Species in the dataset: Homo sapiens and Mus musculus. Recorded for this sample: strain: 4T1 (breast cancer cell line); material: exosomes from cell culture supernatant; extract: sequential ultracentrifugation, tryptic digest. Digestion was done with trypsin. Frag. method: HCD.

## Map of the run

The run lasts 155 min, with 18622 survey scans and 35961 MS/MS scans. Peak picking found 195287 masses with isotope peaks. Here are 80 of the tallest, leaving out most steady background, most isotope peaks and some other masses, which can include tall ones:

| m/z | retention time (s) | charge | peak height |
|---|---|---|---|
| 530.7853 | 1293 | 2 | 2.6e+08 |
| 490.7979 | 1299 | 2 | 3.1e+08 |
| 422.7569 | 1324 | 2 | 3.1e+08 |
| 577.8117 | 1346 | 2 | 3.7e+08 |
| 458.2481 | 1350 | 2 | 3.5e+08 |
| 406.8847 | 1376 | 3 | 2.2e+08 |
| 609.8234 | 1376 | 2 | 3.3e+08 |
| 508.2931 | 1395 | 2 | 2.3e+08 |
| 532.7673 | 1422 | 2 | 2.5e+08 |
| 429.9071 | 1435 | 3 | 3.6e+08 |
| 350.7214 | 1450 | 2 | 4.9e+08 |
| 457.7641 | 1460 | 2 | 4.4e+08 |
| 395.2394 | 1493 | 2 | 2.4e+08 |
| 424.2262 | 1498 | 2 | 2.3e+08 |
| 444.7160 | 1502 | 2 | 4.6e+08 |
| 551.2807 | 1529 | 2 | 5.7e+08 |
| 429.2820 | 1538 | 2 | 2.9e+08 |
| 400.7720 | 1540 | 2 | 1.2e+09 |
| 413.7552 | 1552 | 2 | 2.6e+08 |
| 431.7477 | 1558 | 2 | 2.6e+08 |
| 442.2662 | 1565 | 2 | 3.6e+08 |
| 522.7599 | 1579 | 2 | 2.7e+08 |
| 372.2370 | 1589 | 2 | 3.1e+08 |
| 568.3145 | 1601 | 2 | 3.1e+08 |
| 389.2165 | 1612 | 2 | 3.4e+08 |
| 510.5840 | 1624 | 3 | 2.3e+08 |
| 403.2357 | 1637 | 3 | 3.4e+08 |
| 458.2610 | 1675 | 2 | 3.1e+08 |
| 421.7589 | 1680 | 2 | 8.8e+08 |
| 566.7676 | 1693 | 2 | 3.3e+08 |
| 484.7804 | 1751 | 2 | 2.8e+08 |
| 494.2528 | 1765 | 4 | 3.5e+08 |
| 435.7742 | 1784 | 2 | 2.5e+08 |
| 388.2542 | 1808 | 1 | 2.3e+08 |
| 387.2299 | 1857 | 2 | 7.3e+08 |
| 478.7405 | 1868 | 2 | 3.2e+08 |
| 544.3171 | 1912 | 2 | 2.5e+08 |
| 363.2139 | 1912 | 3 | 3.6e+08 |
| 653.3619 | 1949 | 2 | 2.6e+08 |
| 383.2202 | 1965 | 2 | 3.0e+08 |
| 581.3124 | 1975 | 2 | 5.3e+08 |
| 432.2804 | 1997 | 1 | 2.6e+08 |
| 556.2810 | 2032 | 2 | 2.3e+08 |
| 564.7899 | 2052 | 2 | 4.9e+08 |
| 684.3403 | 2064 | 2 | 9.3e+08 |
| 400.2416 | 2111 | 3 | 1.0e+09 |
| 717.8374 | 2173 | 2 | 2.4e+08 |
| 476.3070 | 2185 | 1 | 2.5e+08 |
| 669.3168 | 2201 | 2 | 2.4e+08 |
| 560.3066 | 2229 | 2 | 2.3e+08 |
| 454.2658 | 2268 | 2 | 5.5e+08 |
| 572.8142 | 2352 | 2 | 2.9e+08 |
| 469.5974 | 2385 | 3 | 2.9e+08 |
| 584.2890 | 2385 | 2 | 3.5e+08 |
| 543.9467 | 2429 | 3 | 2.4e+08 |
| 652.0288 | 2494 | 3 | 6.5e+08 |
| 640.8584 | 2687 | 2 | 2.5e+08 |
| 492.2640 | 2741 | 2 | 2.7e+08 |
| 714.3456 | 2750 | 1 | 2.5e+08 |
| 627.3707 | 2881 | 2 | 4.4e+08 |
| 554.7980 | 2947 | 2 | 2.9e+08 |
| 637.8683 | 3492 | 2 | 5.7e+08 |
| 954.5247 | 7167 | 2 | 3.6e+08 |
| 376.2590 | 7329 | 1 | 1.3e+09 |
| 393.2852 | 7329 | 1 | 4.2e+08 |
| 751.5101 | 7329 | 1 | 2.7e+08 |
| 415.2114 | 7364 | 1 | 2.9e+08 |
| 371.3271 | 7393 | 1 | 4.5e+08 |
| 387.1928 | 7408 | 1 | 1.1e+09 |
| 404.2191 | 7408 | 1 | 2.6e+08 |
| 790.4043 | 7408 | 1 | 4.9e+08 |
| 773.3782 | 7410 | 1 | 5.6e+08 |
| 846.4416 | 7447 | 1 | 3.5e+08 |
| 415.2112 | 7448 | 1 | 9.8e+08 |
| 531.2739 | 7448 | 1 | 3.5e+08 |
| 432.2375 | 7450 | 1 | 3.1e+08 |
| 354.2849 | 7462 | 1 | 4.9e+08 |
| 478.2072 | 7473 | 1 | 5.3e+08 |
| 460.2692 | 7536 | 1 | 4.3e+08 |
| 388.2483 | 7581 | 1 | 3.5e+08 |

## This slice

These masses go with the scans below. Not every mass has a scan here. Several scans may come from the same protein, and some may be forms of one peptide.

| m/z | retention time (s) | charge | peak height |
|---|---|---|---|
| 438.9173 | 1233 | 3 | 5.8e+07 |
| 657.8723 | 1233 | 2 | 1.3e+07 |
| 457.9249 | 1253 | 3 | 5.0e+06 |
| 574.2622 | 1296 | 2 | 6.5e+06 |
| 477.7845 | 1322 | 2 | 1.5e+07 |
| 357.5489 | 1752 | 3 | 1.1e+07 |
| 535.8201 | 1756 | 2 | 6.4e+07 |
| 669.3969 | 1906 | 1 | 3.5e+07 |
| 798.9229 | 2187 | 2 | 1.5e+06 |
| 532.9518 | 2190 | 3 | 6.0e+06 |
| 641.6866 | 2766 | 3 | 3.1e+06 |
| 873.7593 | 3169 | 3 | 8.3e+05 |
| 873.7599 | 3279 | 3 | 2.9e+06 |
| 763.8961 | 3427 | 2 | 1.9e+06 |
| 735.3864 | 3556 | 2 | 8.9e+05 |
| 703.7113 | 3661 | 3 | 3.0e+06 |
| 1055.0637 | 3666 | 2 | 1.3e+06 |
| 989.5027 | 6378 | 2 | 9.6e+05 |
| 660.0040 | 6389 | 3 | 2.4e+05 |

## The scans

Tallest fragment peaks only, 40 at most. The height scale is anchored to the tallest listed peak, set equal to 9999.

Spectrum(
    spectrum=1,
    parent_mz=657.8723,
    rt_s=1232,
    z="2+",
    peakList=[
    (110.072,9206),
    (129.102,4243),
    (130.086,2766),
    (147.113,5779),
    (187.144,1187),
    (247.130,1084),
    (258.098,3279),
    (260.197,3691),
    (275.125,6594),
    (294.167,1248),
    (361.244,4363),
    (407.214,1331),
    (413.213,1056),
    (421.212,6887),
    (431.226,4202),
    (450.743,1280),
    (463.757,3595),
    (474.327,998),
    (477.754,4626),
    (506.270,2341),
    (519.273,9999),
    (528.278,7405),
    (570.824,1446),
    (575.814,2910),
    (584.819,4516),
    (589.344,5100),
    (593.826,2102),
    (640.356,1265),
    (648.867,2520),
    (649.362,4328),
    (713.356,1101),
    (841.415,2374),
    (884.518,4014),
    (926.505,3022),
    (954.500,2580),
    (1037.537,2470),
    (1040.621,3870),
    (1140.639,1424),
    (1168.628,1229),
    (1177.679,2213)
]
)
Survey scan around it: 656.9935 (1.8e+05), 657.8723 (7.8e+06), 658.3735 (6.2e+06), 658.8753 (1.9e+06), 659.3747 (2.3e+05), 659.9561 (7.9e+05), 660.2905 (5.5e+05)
Likeliest peptide: HHRPGQQITLK (prob. 99%)
Ions assigned: b(9)-H2O^2 519.273 | Imm-H 110.072 | b(4) 528.278 | b(7)^2 421.212 | b(2) 275.125 | y(1) 147.113 | y(10)^2 589.344 | b(8)^2 477.754 | b(10)^2 584.819 | y(3) 361.244 | parent-NH3^2 649.362 | y(1)-H2O 129.102 | b(3) 431.226 | y(8) 884.518 | y(9) 1040.621 | y(2) 260.197 | a(8) 926.505 | b(10)-H2O^2 575.814 | y(1)-NH3 130.086 | b(8) 954.500 | parent-H2O^2 648.867 | b(9)-H2O 1037.537 | b(7) 841.415 | y(10) 1177.679 | a(10) 1140.639 | int HR 294.167 | b(10) 1168.628 | b(6) 713.356 | a(2) 247.130 | b(3)-H2O 413.213 | y(4) 474.327

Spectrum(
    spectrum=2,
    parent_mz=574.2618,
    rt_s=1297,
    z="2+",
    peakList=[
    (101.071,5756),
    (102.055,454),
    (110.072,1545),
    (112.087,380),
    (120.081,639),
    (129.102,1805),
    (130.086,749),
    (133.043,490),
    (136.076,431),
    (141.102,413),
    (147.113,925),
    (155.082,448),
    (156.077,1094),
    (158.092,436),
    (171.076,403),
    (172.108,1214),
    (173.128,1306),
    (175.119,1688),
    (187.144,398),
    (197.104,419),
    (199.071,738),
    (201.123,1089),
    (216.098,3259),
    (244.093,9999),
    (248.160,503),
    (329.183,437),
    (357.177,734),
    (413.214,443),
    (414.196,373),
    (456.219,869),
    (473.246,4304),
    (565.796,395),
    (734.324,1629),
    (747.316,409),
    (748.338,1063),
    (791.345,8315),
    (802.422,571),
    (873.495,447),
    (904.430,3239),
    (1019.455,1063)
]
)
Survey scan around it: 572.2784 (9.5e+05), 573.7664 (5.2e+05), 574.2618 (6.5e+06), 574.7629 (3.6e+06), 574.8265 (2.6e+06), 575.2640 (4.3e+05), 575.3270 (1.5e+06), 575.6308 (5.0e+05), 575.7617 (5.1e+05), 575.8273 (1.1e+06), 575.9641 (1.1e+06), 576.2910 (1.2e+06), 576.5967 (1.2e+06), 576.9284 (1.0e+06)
Likeliest peptide: [Carbamidomethyl]-ADIGC[Carbamidomethyl]TPGSGR (prob. 85%)
Ions assigned: b(2) 244.093 | y(8) 791.345 | a(1) 101.071 | y(5) 473.246 | a(2) 216.098 | y(9) 904.430 | y(1) 175.119 | y(7) 734.324 | y(10) 1019.455 | y(5)-NH3 456.219 | b(3) 357.177 | Imm-C(cam) 133.043 | int PG 155.082 | a(3) 329.183 | y(1)-NH3 158.092 | Imm-R-NH3 112.087 | b(4) 414.196

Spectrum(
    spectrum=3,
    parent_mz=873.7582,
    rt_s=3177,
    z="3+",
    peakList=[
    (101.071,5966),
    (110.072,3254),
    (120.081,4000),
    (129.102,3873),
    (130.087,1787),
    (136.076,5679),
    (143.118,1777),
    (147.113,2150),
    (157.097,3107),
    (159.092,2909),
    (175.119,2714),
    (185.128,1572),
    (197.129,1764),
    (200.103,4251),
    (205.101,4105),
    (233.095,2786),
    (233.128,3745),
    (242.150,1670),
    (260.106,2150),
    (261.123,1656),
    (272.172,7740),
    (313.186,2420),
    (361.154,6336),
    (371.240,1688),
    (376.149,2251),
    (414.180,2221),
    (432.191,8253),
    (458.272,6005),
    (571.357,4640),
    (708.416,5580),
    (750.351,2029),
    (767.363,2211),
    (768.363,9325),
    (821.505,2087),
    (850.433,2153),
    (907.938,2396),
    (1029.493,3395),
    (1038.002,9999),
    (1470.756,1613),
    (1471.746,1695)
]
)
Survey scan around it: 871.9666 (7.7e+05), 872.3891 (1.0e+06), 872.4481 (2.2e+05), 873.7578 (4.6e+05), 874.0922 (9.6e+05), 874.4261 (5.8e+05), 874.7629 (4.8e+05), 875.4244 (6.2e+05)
Likeliest peptide: TMQALPYN[Deamidated]TQGNSNNYLHLSVPR (prob. 85%)
Ions assigned: y(18)^2 1038.002 | b(4) 432.191 | y(2) 272.172 | b(3) 361.154 | y(4) 458.272 | Imm-Q 101.071 | Imm-Y 136.076 | y(6) 708.416 | y(5) 571.357 | int QA 200.103 | a(2) 205.101 | int PY-CO 233.128 | y(18)-NH3^2 1029.493 | Imm-H 110.072 | b(2) 233.095 | y(1) 175.119 | int QAL 313.186 | y(16)^2 907.938 | int PYN[Deamidated] 376.149 | b(4)-H2O 414.180 | y(15)^2 850.433 | int MQ 260.106 | y(7) 821.505 | int VP 197.129 | y(3) 371.240 | int PY 261.123 | y(13) 1470.756 | int AL 185.128

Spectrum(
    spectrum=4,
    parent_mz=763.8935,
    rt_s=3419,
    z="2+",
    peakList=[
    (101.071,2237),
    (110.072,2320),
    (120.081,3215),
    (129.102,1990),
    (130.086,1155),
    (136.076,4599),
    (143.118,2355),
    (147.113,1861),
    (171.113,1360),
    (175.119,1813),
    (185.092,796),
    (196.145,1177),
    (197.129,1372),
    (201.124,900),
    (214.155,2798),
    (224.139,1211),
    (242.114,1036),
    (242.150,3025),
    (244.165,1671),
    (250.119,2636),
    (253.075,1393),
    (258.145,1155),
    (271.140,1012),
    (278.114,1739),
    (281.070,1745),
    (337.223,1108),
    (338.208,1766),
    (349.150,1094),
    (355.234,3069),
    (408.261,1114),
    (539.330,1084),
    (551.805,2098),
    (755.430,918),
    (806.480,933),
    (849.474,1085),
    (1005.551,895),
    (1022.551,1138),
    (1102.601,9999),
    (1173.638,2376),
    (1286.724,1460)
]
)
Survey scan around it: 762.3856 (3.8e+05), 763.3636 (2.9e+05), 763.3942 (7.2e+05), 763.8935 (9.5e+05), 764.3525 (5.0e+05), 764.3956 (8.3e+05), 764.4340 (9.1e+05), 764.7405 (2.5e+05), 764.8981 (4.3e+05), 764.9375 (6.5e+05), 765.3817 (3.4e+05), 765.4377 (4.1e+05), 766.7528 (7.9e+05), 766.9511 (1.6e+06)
Likeliest peptide: NYAGVFTD[Carbamidomethyl]AGLTLK (prob. 35%)
Ions assigned: Imm-Y 136.076 | Imm-F 120.081 | int AGL 242.150 | a(2) 250.119 | y(1)-H2O 129.102 | y(1) 147.113 | b(2) 278.114 | y(1)-NH3 130.086 | y(9) 1022.551 | b(3) 349.150

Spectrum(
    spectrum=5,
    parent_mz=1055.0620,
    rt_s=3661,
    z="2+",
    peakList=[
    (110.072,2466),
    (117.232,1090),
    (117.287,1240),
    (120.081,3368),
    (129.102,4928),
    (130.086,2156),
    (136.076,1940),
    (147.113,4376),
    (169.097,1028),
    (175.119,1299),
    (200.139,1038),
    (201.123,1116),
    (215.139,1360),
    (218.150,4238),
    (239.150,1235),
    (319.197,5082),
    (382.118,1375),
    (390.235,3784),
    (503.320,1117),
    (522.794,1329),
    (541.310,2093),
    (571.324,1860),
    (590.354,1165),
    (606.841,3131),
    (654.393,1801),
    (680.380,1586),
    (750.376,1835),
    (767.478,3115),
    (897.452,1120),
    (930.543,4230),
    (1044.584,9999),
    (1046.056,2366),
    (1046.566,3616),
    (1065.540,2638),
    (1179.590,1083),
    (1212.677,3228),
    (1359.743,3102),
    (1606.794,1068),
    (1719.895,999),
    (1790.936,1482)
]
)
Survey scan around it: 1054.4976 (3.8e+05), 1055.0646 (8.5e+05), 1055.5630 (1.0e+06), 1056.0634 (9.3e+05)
Likeliest peptide: VRVE[Carbamidomethyl]LLYNPAFC[Carbamidomethyl]SLATAK (prob. 65%)
Ions assigned: b(8) 1044.584 | y(3) 319.197 | y(1)-H2O 129.102 | y(1) 147.113 | y(2) 218.150 | b(7) 930.543 | y(4) 390.235 | parent-H2O^2+i 1046.566 | Imm-F 120.081 | b(10) 1212.677 | b(10)^2 606.841 | b(6) 767.478 | b(11) 1359.743 | y(10) 1065.540 | parent-H2O^2 1046.056 | y(1)-NH3 130.086 | b(4) 541.310 | Imm-Y 136.076 | b(9)^2 571.324 | y(7) 750.376 | b(5) 654.393 | b(11)^2 680.380 | b(15) 1790.936 | b(2)-NH3 239.150 | y(6) 590.354 | y(8) 897.452 | y(5) 503.320 | y(2)-NH3 201.123 | y(11) 1179.590 | b(13) 1606.794 | y(2)-H2O 200.139 | int PA 169.097 | b(14) 1719.895

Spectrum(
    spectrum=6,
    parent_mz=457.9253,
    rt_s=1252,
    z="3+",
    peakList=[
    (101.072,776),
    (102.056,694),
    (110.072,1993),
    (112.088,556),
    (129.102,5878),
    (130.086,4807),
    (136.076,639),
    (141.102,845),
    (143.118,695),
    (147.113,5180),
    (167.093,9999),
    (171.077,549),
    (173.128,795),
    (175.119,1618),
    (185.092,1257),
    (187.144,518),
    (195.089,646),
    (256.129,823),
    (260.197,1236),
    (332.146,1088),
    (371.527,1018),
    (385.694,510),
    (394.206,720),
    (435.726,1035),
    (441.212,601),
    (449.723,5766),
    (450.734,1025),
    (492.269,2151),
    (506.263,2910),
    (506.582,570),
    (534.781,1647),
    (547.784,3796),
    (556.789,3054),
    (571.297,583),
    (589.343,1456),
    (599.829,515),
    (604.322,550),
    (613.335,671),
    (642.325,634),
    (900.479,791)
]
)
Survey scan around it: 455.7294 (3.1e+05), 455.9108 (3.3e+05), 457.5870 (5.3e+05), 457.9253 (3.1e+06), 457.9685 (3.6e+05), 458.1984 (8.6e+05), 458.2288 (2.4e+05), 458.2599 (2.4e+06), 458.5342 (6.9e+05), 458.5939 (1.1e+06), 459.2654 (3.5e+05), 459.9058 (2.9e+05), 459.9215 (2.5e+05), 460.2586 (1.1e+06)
Likeliest peptide: [Carbamidomethyl]-HHRPGQQITLK (prob. 50%); else H[Carbamidomethyl]HRPGQQITLK (prob. 40%)
Same sequence; the site is what is uncertain.
Ions assigned for the first candidate: a(1) 167.093 | y(1)-H2O 129.102 | b(7)^2 449.723 | y(1) 147.113 | y(1)-NH3 130.086 | b(9)-H2O^2 547.784 | b(9)^2 556.789 | b(8)^2 506.263 | Imm-H 110.072 | y(10)^2 589.343 | y(2) 260.197 | b(2) 332.146 | Imm-Q 101.072 | b(10)^2 613.335 | b(1) 195.089 | b(5) 642.325 | b(7)-NH3^2 441.212 | Imm-R-NH3 112.088 | b(10)-H2O^2 604.322 | b(6)^2 385.694

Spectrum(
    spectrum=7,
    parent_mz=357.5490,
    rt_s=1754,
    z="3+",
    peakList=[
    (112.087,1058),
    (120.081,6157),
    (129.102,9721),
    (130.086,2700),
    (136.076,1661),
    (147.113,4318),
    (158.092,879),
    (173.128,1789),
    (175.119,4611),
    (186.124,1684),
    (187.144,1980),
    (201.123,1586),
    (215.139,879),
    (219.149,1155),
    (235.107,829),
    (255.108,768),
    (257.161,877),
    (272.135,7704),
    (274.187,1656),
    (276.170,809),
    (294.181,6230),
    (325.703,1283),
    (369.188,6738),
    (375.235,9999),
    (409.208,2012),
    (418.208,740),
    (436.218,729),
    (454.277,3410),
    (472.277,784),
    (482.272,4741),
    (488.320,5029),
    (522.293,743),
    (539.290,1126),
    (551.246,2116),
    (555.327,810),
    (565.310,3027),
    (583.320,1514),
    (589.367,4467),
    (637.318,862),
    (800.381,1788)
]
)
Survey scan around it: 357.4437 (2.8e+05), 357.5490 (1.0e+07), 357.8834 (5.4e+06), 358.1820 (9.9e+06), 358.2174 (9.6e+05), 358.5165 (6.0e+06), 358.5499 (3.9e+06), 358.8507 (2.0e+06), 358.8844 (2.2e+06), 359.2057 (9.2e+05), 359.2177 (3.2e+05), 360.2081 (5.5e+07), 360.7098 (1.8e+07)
Likeliest peptide: RDPLTITVR (prob. 99%)
Ions assigned: y(3) 375.235 | b(2) 272.135 | b(3) 369.188 | y(4) 488.320 | b(4) 482.272 | y(1) 175.119 | y(5) 589.367 | a(4) 454.277 | b(5)-H2O 565.310 | int LT-CO 187.144 | int TV-CO 173.128 | y(2) 274.187 | int TV 201.123 | b(5) 583.320 | Imm-R-NH3 112.087 | y(1)-NH3 158.092 | int LT 215.139 | y(2)-NH3 257.161 | a(5) 555.327 | b(2)-NH3 255.108

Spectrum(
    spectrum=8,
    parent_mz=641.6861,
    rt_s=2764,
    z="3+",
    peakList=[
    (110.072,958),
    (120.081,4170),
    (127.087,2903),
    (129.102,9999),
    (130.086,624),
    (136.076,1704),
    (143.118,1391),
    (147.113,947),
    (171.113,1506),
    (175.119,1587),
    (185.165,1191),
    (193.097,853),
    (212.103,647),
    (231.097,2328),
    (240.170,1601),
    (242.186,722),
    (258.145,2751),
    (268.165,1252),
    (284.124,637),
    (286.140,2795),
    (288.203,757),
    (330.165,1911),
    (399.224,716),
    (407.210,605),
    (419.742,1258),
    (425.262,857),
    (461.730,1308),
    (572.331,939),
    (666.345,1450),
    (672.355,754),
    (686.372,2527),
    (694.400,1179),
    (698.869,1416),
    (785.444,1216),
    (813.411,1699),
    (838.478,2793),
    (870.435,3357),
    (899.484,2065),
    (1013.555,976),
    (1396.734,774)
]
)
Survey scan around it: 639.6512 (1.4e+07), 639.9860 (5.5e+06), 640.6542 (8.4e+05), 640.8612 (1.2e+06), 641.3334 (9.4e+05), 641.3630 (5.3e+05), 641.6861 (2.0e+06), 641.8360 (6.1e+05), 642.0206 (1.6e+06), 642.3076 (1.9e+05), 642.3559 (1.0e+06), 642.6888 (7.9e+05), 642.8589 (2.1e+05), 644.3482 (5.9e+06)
Likeliest peptide: [Carbamidomethyl]-VELKPGETLNVNFHLR (prob. 60%); else VE[Carbamidomethyl]LKPGETLNVNFHLR (prob. 10%)
Same sequence; the site is what is uncertain.
Ions assigned for the first candidate: a(1) 129.102 | Imm-F 120.081 | b(2) 286.140 | a(2) 258.145 | y(5) 686.372 | int ET 231.097 | y(7) 899.484 | y(1) 175.119 | y(12)^2 698.869 | y(6) 785.444 | Imm-H 110.072 | y(4) 572.331 | y(3) 425.262 | y(12) 1396.734 | y(2) 288.203 | int LK 242.186 | b(3) 399.224 | int PGE 284.124

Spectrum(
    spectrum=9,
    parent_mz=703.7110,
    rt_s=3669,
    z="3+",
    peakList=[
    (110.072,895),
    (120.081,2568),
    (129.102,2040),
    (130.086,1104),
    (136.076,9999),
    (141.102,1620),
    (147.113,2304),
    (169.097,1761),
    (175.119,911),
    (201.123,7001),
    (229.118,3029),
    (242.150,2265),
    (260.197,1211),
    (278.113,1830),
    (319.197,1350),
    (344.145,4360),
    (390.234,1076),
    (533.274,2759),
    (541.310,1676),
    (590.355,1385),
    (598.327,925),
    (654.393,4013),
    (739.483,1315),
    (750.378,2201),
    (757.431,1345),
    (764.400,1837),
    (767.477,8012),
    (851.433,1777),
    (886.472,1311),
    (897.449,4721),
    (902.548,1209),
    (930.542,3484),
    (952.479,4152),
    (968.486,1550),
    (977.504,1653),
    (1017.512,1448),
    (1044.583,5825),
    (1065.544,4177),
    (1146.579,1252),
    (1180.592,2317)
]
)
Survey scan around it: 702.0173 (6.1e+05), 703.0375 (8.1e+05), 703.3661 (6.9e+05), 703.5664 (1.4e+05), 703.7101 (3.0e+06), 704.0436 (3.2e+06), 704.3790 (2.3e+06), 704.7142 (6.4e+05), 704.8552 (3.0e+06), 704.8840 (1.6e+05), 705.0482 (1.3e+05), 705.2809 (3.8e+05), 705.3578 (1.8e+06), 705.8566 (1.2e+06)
Likeliest peptide: [Carbamidomethyl]-VRVELLYNPAFC[Carbamidomethyl]SLATAK (prob. 55%); else VRVE[Carbamidomethyl]LLYNPAFC[Carbamidomethyl]SLATAK (prob. 15%)
Same sequence; the site is what is uncertain.
Ions assigned for the first candidate: Imm-Y 136.076 | b(6) 767.477 | y(2)-NH3 201.123 | b(8) 1044.583 | y(8) 897.449 | y(10) 1065.544 | b(5) 654.393 | b(7) 930.542 | int VE 229.118 | y(10)^2 533.274 | Imm-F 120.081 | y(1) 147.113 | y(7) 750.378 | a(1) 129.102 | int YN 278.113 | int PA 169.097 | b(4) 541.310 | int PA-CO 141.102 | y(9) 968.486 | y(6) 590.355 | y(3) 319.197 | a(6) 739.483 | a(7) 902.548 | y(1)-NH3 130.086 | y(4) 390.234 | b(10)-NH3^2 598.327

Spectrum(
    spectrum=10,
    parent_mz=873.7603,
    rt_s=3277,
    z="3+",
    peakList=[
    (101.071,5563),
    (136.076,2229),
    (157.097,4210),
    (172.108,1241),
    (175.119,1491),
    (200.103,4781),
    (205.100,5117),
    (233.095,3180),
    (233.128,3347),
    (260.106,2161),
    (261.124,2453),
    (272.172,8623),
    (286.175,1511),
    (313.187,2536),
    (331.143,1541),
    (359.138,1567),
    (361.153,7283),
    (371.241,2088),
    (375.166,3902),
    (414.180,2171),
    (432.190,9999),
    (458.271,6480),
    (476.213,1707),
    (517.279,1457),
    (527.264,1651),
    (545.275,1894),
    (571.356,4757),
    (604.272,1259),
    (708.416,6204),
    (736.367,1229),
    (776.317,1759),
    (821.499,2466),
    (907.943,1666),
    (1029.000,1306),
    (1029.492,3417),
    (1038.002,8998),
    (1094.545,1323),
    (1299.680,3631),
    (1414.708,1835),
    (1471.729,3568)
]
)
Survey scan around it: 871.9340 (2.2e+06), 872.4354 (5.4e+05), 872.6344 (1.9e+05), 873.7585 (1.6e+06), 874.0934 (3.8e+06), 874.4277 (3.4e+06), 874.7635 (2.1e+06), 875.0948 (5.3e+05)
The same precursor as scan 3, but 2 min later. A modification may sit on another residue here, which would move the fragments between the two sites. The peaks in common include that scan's y(2), y(3), y(4), y(5), y(6), y(7), y(16)^2 and y(18)^2.
Likeliest peptide: TMQALPYNTQGN[Deamidated]SNNYLHLSVPR (prob. 90%)
Ions assigned: b(4) 432.190 | y(18)^2 1038.002 | y(2) 272.172 | b(3) 361.153 | y(4) 458.271 | y(6) 708.416 | Imm-Q 101.071 | a(2) 205.100 | int QA 200.103 | y(5) 571.356 | int PYN 375.166 | y(11) 1299.680 | y(13) 1471.729 | y(18)-NH3^2 1029.492 | int PY-CO 233.128 | b(2) 233.095 | int QAL 313.187 | y(7) 821.499 | int PY 261.124 | Imm-Y 136.076 | b(4)-H2O 414.180 | int MQ 260.106 | y(3) 371.241 | b(5) 545.275 | y(12) 1414.708 | int PYNT 476.213 | y(16)^2 907.943 | b(5)-H2O 527.264 | int MQA 331.143 | y(1) 175.119 | a(5) 517.279 | y(19)^2 1094.545 | y(18)-H2O^2 1029.000 | int PYNTQ 604.272 | int QA-CO 172.108 | y(13)^2 736.367

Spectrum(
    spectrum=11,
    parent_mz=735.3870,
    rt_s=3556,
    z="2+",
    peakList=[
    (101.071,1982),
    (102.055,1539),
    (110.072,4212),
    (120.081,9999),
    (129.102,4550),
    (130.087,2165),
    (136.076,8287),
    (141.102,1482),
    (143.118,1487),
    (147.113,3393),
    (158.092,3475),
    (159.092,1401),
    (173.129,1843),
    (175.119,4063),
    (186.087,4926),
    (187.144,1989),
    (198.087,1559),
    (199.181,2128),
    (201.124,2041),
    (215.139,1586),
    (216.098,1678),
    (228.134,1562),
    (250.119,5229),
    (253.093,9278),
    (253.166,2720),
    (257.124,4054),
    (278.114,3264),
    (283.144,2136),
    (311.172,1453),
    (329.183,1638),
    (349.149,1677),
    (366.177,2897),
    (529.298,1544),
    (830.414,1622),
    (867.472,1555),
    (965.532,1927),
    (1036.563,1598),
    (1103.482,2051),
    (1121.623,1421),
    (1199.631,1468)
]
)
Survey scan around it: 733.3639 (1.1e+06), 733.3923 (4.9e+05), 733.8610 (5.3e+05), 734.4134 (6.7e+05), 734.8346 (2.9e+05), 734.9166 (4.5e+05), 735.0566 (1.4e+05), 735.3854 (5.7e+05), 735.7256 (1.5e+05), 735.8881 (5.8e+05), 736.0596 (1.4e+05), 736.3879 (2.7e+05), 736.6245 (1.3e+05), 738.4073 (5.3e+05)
Likeliest peptide: NYAGVFTDAGLTLK (prob. 90%)
Ions assigned: Imm-F 120.081 | Imm-Y 136.076 | a(2) 250.119 | y(1)-H2O 129.102 | y(1) 147.113 | b(2) 278.114 | y(1)-NH3 130.087 | y(9) 965.532 | b(3) 349.149 | int AGV 228.134 | y(11) 1121.623

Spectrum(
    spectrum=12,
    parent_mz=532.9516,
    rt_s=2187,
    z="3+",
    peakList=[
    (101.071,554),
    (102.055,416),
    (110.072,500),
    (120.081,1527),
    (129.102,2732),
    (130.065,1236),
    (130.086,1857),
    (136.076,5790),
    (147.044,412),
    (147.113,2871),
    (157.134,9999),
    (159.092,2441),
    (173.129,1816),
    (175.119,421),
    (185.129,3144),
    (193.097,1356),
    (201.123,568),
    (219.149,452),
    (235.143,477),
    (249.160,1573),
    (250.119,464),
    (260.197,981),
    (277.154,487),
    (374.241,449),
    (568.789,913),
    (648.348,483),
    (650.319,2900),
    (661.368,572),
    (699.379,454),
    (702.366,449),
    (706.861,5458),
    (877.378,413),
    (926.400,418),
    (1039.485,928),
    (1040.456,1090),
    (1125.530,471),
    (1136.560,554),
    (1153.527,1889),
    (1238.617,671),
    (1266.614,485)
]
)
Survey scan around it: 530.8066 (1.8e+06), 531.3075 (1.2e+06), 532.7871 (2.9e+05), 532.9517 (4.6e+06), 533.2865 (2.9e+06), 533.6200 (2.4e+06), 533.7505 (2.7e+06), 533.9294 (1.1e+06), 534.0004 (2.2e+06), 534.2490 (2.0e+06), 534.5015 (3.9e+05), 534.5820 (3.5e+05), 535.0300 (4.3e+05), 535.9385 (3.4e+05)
Likeliest peptide: AILYNYREAENLK (prob. 99%)
Ions assigned: a(2) 157.134 | Imm-Y 136.076 | y(11)^2 706.861 | b(2) 185.129 | y(10)^2 650.319 | y(1) 147.113 | y(1)-H2O 129.102 | y(1)-NH3 130.086 | int LY-CO 249.160 | y(2) 260.197 | y(9)^2 568.789 | y(9) 1136.560 | int LY 277.154 | y(3) 374.241 | Imm-E 102.055

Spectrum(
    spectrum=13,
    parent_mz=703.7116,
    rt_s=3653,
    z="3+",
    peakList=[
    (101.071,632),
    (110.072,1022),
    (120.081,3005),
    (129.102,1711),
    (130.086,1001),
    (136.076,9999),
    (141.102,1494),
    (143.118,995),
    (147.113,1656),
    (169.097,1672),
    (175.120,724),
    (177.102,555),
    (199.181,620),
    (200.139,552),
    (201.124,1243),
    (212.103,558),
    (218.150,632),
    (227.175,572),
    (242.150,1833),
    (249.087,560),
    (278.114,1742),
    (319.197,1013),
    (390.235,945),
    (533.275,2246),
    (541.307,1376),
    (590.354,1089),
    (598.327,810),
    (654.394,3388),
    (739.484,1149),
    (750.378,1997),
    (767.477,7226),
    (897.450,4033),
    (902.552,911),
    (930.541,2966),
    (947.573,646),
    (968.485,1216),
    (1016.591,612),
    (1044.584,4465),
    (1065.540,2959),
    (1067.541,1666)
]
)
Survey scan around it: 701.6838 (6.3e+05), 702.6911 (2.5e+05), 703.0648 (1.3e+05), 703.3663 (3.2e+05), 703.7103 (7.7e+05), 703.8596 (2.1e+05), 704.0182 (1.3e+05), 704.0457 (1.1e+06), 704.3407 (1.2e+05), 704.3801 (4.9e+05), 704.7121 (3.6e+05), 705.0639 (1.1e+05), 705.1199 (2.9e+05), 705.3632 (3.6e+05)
Likeliest peptide: [Carbamidomethyl]-VRVELLYNPAFC[Carbamidomethyl]SLATAK (prob. 65%); else VRVE[Carbamidomethyl]LLYNPAFC[Carbamidomethyl]SLATAK (prob. 10%)
Same sequence; the site is what is uncertain.
Ions assigned for the first candidate: Imm-Y 136.076 | b(6) 767.477 | b(8) 1044.584 | y(8) 897.450 | b(5) 654.394 | Imm-F 120.081 | b(7) 930.541 | y(10) 1065.540 | y(10)^2 533.275 | y(7) 750.378 | int YN 278.114 | a(1) 129.102 | int PA 169.097 | y(1) 147.113 | int PA-CO 141.102 | b(4) 541.307 | y(2)-NH3 201.124 | y(9) 968.485 | a(6) 739.484 | y(6) 590.354 | y(3) 319.197 | y(1)-NH3 130.086 | y(4) 390.235 | a(7) 902.552 | b(10)-NH3^2 598.327 | y(2) 218.150 | int LL-CO 199.181 | a(8) 1016.591 | int LL 227.175 | int NP 212.103 | y(2)-H2O 200.139

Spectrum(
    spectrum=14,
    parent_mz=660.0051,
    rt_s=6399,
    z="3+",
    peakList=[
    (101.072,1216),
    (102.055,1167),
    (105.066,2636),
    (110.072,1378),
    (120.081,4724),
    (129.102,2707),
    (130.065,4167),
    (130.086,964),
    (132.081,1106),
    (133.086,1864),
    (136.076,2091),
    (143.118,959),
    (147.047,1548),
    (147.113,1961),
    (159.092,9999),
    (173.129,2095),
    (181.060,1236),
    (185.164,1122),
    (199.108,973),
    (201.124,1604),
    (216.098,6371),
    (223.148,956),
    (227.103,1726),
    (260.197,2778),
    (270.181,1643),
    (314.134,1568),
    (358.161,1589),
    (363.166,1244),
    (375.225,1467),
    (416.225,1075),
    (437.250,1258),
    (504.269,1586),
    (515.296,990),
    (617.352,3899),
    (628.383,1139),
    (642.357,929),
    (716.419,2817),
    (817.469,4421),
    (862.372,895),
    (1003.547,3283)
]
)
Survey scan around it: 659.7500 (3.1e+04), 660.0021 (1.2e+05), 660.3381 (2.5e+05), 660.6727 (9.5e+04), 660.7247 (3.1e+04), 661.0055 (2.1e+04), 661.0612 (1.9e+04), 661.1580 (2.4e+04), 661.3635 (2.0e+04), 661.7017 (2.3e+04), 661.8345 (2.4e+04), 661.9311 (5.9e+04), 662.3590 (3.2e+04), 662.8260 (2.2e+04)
Likeliest peptide: SQFPESWLWTVIEDLK (prob. 99%)
Ions assigned: Imm-W 159.092 | b(2) 216.098 | Imm-F 120.081 | y(7) 817.469 | y(5) 617.352 | y(8) 1003.547 | y(6) 716.419 | y(2) 260.197 | y(1)-H2O 129.102 | int TV-CO 173.129 | y(1) 147.113 | int PE 227.103 | int TV 201.124 | int IED 358.161 | y(4) 504.269 | int PES 314.134 | y(3) 375.225 | b(3) 363.166 | Imm-Q 101.072 | Imm-E 102.055 | int PE-CO 199.108 | y(1)-NH3 130.086 | b(7) 862.372

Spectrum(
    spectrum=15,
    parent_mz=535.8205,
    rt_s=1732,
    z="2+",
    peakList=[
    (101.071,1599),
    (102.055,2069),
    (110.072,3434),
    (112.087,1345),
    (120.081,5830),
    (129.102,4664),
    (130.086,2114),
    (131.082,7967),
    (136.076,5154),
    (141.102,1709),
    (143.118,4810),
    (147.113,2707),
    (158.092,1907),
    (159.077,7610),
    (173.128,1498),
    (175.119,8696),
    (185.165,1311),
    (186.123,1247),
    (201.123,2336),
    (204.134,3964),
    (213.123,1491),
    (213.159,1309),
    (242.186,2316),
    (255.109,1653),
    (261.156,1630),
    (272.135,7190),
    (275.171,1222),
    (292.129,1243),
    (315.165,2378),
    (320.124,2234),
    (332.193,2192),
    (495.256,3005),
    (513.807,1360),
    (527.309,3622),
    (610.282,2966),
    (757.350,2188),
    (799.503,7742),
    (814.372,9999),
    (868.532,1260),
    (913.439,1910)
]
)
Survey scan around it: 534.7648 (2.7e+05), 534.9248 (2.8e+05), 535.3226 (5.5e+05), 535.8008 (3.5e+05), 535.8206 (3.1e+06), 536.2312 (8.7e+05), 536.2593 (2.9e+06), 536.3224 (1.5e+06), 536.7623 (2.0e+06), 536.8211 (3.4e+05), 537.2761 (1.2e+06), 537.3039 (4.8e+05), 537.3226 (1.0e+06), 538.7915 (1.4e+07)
Likeliest peptide: RDPLTITVR (prob. 90%)
Ions assigned: y(1) 175.119 | y(7) 799.503 | b(2) 272.135 | parent-NH3^2 527.309 | y(1)-NH3 158.092 | b(2)-NH3 255.109 | Imm-R-NH3 112.087
Probable co-eluting peptide: SAVGFDYQGK (2+, m/z 536.26): y(1) 147.113 | b(2) 159.077 | y(2) 204.134 | b(4) 315.165 | y(3) 332.193 | y(4) 495.256 | y(5) 610.282 | y(6) 757.350 | y(7) 814.372 | y(8) 913.439

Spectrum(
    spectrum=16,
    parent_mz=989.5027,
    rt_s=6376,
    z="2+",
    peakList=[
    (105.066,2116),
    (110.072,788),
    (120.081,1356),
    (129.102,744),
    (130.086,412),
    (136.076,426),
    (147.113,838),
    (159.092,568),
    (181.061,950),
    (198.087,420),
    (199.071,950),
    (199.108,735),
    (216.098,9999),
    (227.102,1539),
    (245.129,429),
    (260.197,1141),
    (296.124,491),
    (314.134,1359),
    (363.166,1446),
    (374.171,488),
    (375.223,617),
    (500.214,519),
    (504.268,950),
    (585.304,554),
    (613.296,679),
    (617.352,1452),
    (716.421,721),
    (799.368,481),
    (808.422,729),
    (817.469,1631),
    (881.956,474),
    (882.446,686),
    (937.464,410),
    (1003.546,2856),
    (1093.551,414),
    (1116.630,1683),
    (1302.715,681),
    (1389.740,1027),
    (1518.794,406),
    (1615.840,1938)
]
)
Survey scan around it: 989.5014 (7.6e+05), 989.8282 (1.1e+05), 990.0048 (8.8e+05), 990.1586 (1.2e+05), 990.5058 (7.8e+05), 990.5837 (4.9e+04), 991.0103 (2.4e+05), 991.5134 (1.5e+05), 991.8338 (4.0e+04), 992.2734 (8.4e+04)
The same neutral mass as scan 14, in a different charge state and at about the same time. Recurring here: scan 14's y(1), y(2), y(3), y(4), y(5), y(6), y(7) and y(8).
Likeliest peptide: SQFPESWLWTVIEDLK (prob. 99%)
Ions assigned: b(2) 216.098 | y(8) 1003.546 | y(13) 1615.840 | y(9) 1116.630 | y(7) 817.469 | int PE 227.102 | y(5) 617.352 | b(3) 363.166 | int PES 314.134 | Imm-F 120.081 | y(2) 260.197 | y(11) 1389.740 | b(2)-NH3 199.071 | y(4) 504.268 | y(1) 147.113 | y(1)-H2O 129.102 | int PE-CO 199.108 | y(13)^2 808.422 | y(6) 716.421 | y(10) 1302.715 | int PESWL 613.296 | y(3) 375.223 | Imm-W 159.092 | int PESW 500.214 | int PES-H2O 296.124 | int FPE 374.171 | y(14)^2 881.956 | int FP 245.129 | b(2)-H2O 198.087 | y(1)-NH3 130.086 | y(15)-NH3^2 937.464 | y(12) 1518.794

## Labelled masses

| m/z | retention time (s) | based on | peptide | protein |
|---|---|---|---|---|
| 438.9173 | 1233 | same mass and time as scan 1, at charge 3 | HHRPGQQITLK | C3 of Bos taurus, a contaminant |
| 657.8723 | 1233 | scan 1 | HHRPGQQITLK | C3 of Bos taurus, a contaminant |
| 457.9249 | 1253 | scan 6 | [Carbamidomethyl]-HHRPGQQITLK (site uncertain) | C3 of Bos taurus, a contaminant |
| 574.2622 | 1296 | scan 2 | [Carbamidomethyl]-ADIGC[Carbamidomethyl]TPGSGR | C3 of Bos taurus, a contaminant |
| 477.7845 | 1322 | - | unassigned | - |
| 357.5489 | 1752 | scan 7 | RDPLTITVR | C3 of Bos taurus, a contaminant |
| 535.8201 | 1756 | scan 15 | RDPLTITVR | C3 of Bos taurus, a contaminant |
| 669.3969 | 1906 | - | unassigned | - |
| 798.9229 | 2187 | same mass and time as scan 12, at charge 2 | AILYNYREAENLK | C3 of Bos taurus, a contaminant |
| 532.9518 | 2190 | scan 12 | AILYNYREAENLK | C3 of Bos taurus, a contaminant |
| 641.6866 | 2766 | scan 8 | [Carbamidomethyl]-VELKPGETLNVNFHLR (uncertain) | C3 of Bos taurus, a contaminant, if the peptide is right |
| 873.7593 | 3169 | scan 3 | TMQALPYN[Deamidated]TQGNSNNYLHLSVPR | C3 of Bos taurus, a contaminant |
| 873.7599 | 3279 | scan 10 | TMQALPYNTQGN[Deamidated]SNNYLHLSVPR | C3 of Bos taurus, a contaminant |
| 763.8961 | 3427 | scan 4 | NYAGVFTD[Carbamidomethyl]AGLTLK (only a guess) | C3 of Bos taurus, a contaminant, if the peptide is right |
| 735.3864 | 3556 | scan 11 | NYAGVFTDAGLTLK | C3 of Bos taurus, a contaminant |
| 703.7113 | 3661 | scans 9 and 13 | [Carbamidomethyl]-VRVELLYNPAFC[Carbamidomethyl]SLATAK (uncertain) | C3 of Bos taurus, a contaminant, if the peptide is right |
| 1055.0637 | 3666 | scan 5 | VRVE[Carbamidomethyl]LLYNPAFC[Carbamidomethyl]SLATAK (uncertain) | C3 of Bos taurus, a contaminant, if the peptide is right |
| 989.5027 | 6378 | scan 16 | SQFPESWLWTVIEDLK | C3 of Bos taurus, a contaminant |
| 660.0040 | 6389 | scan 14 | SQFPESWLWTVIEDLK | C3 of Bos taurus, a contaminant |

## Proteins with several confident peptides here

- Scans 1, 2, 3, 6, 7, 10, 11, 12, 14, 15 and 16: 7 peptides of Complement C3 (C3, Q2UVX4, Bos taurus), a common contaminant. These scans cover residues 415-423, 438-460, 572-582, 621-645, 763-778 and 848-860 of its 1661 residues. Scans 4, 5, 8, 9 and 13 may belong here too.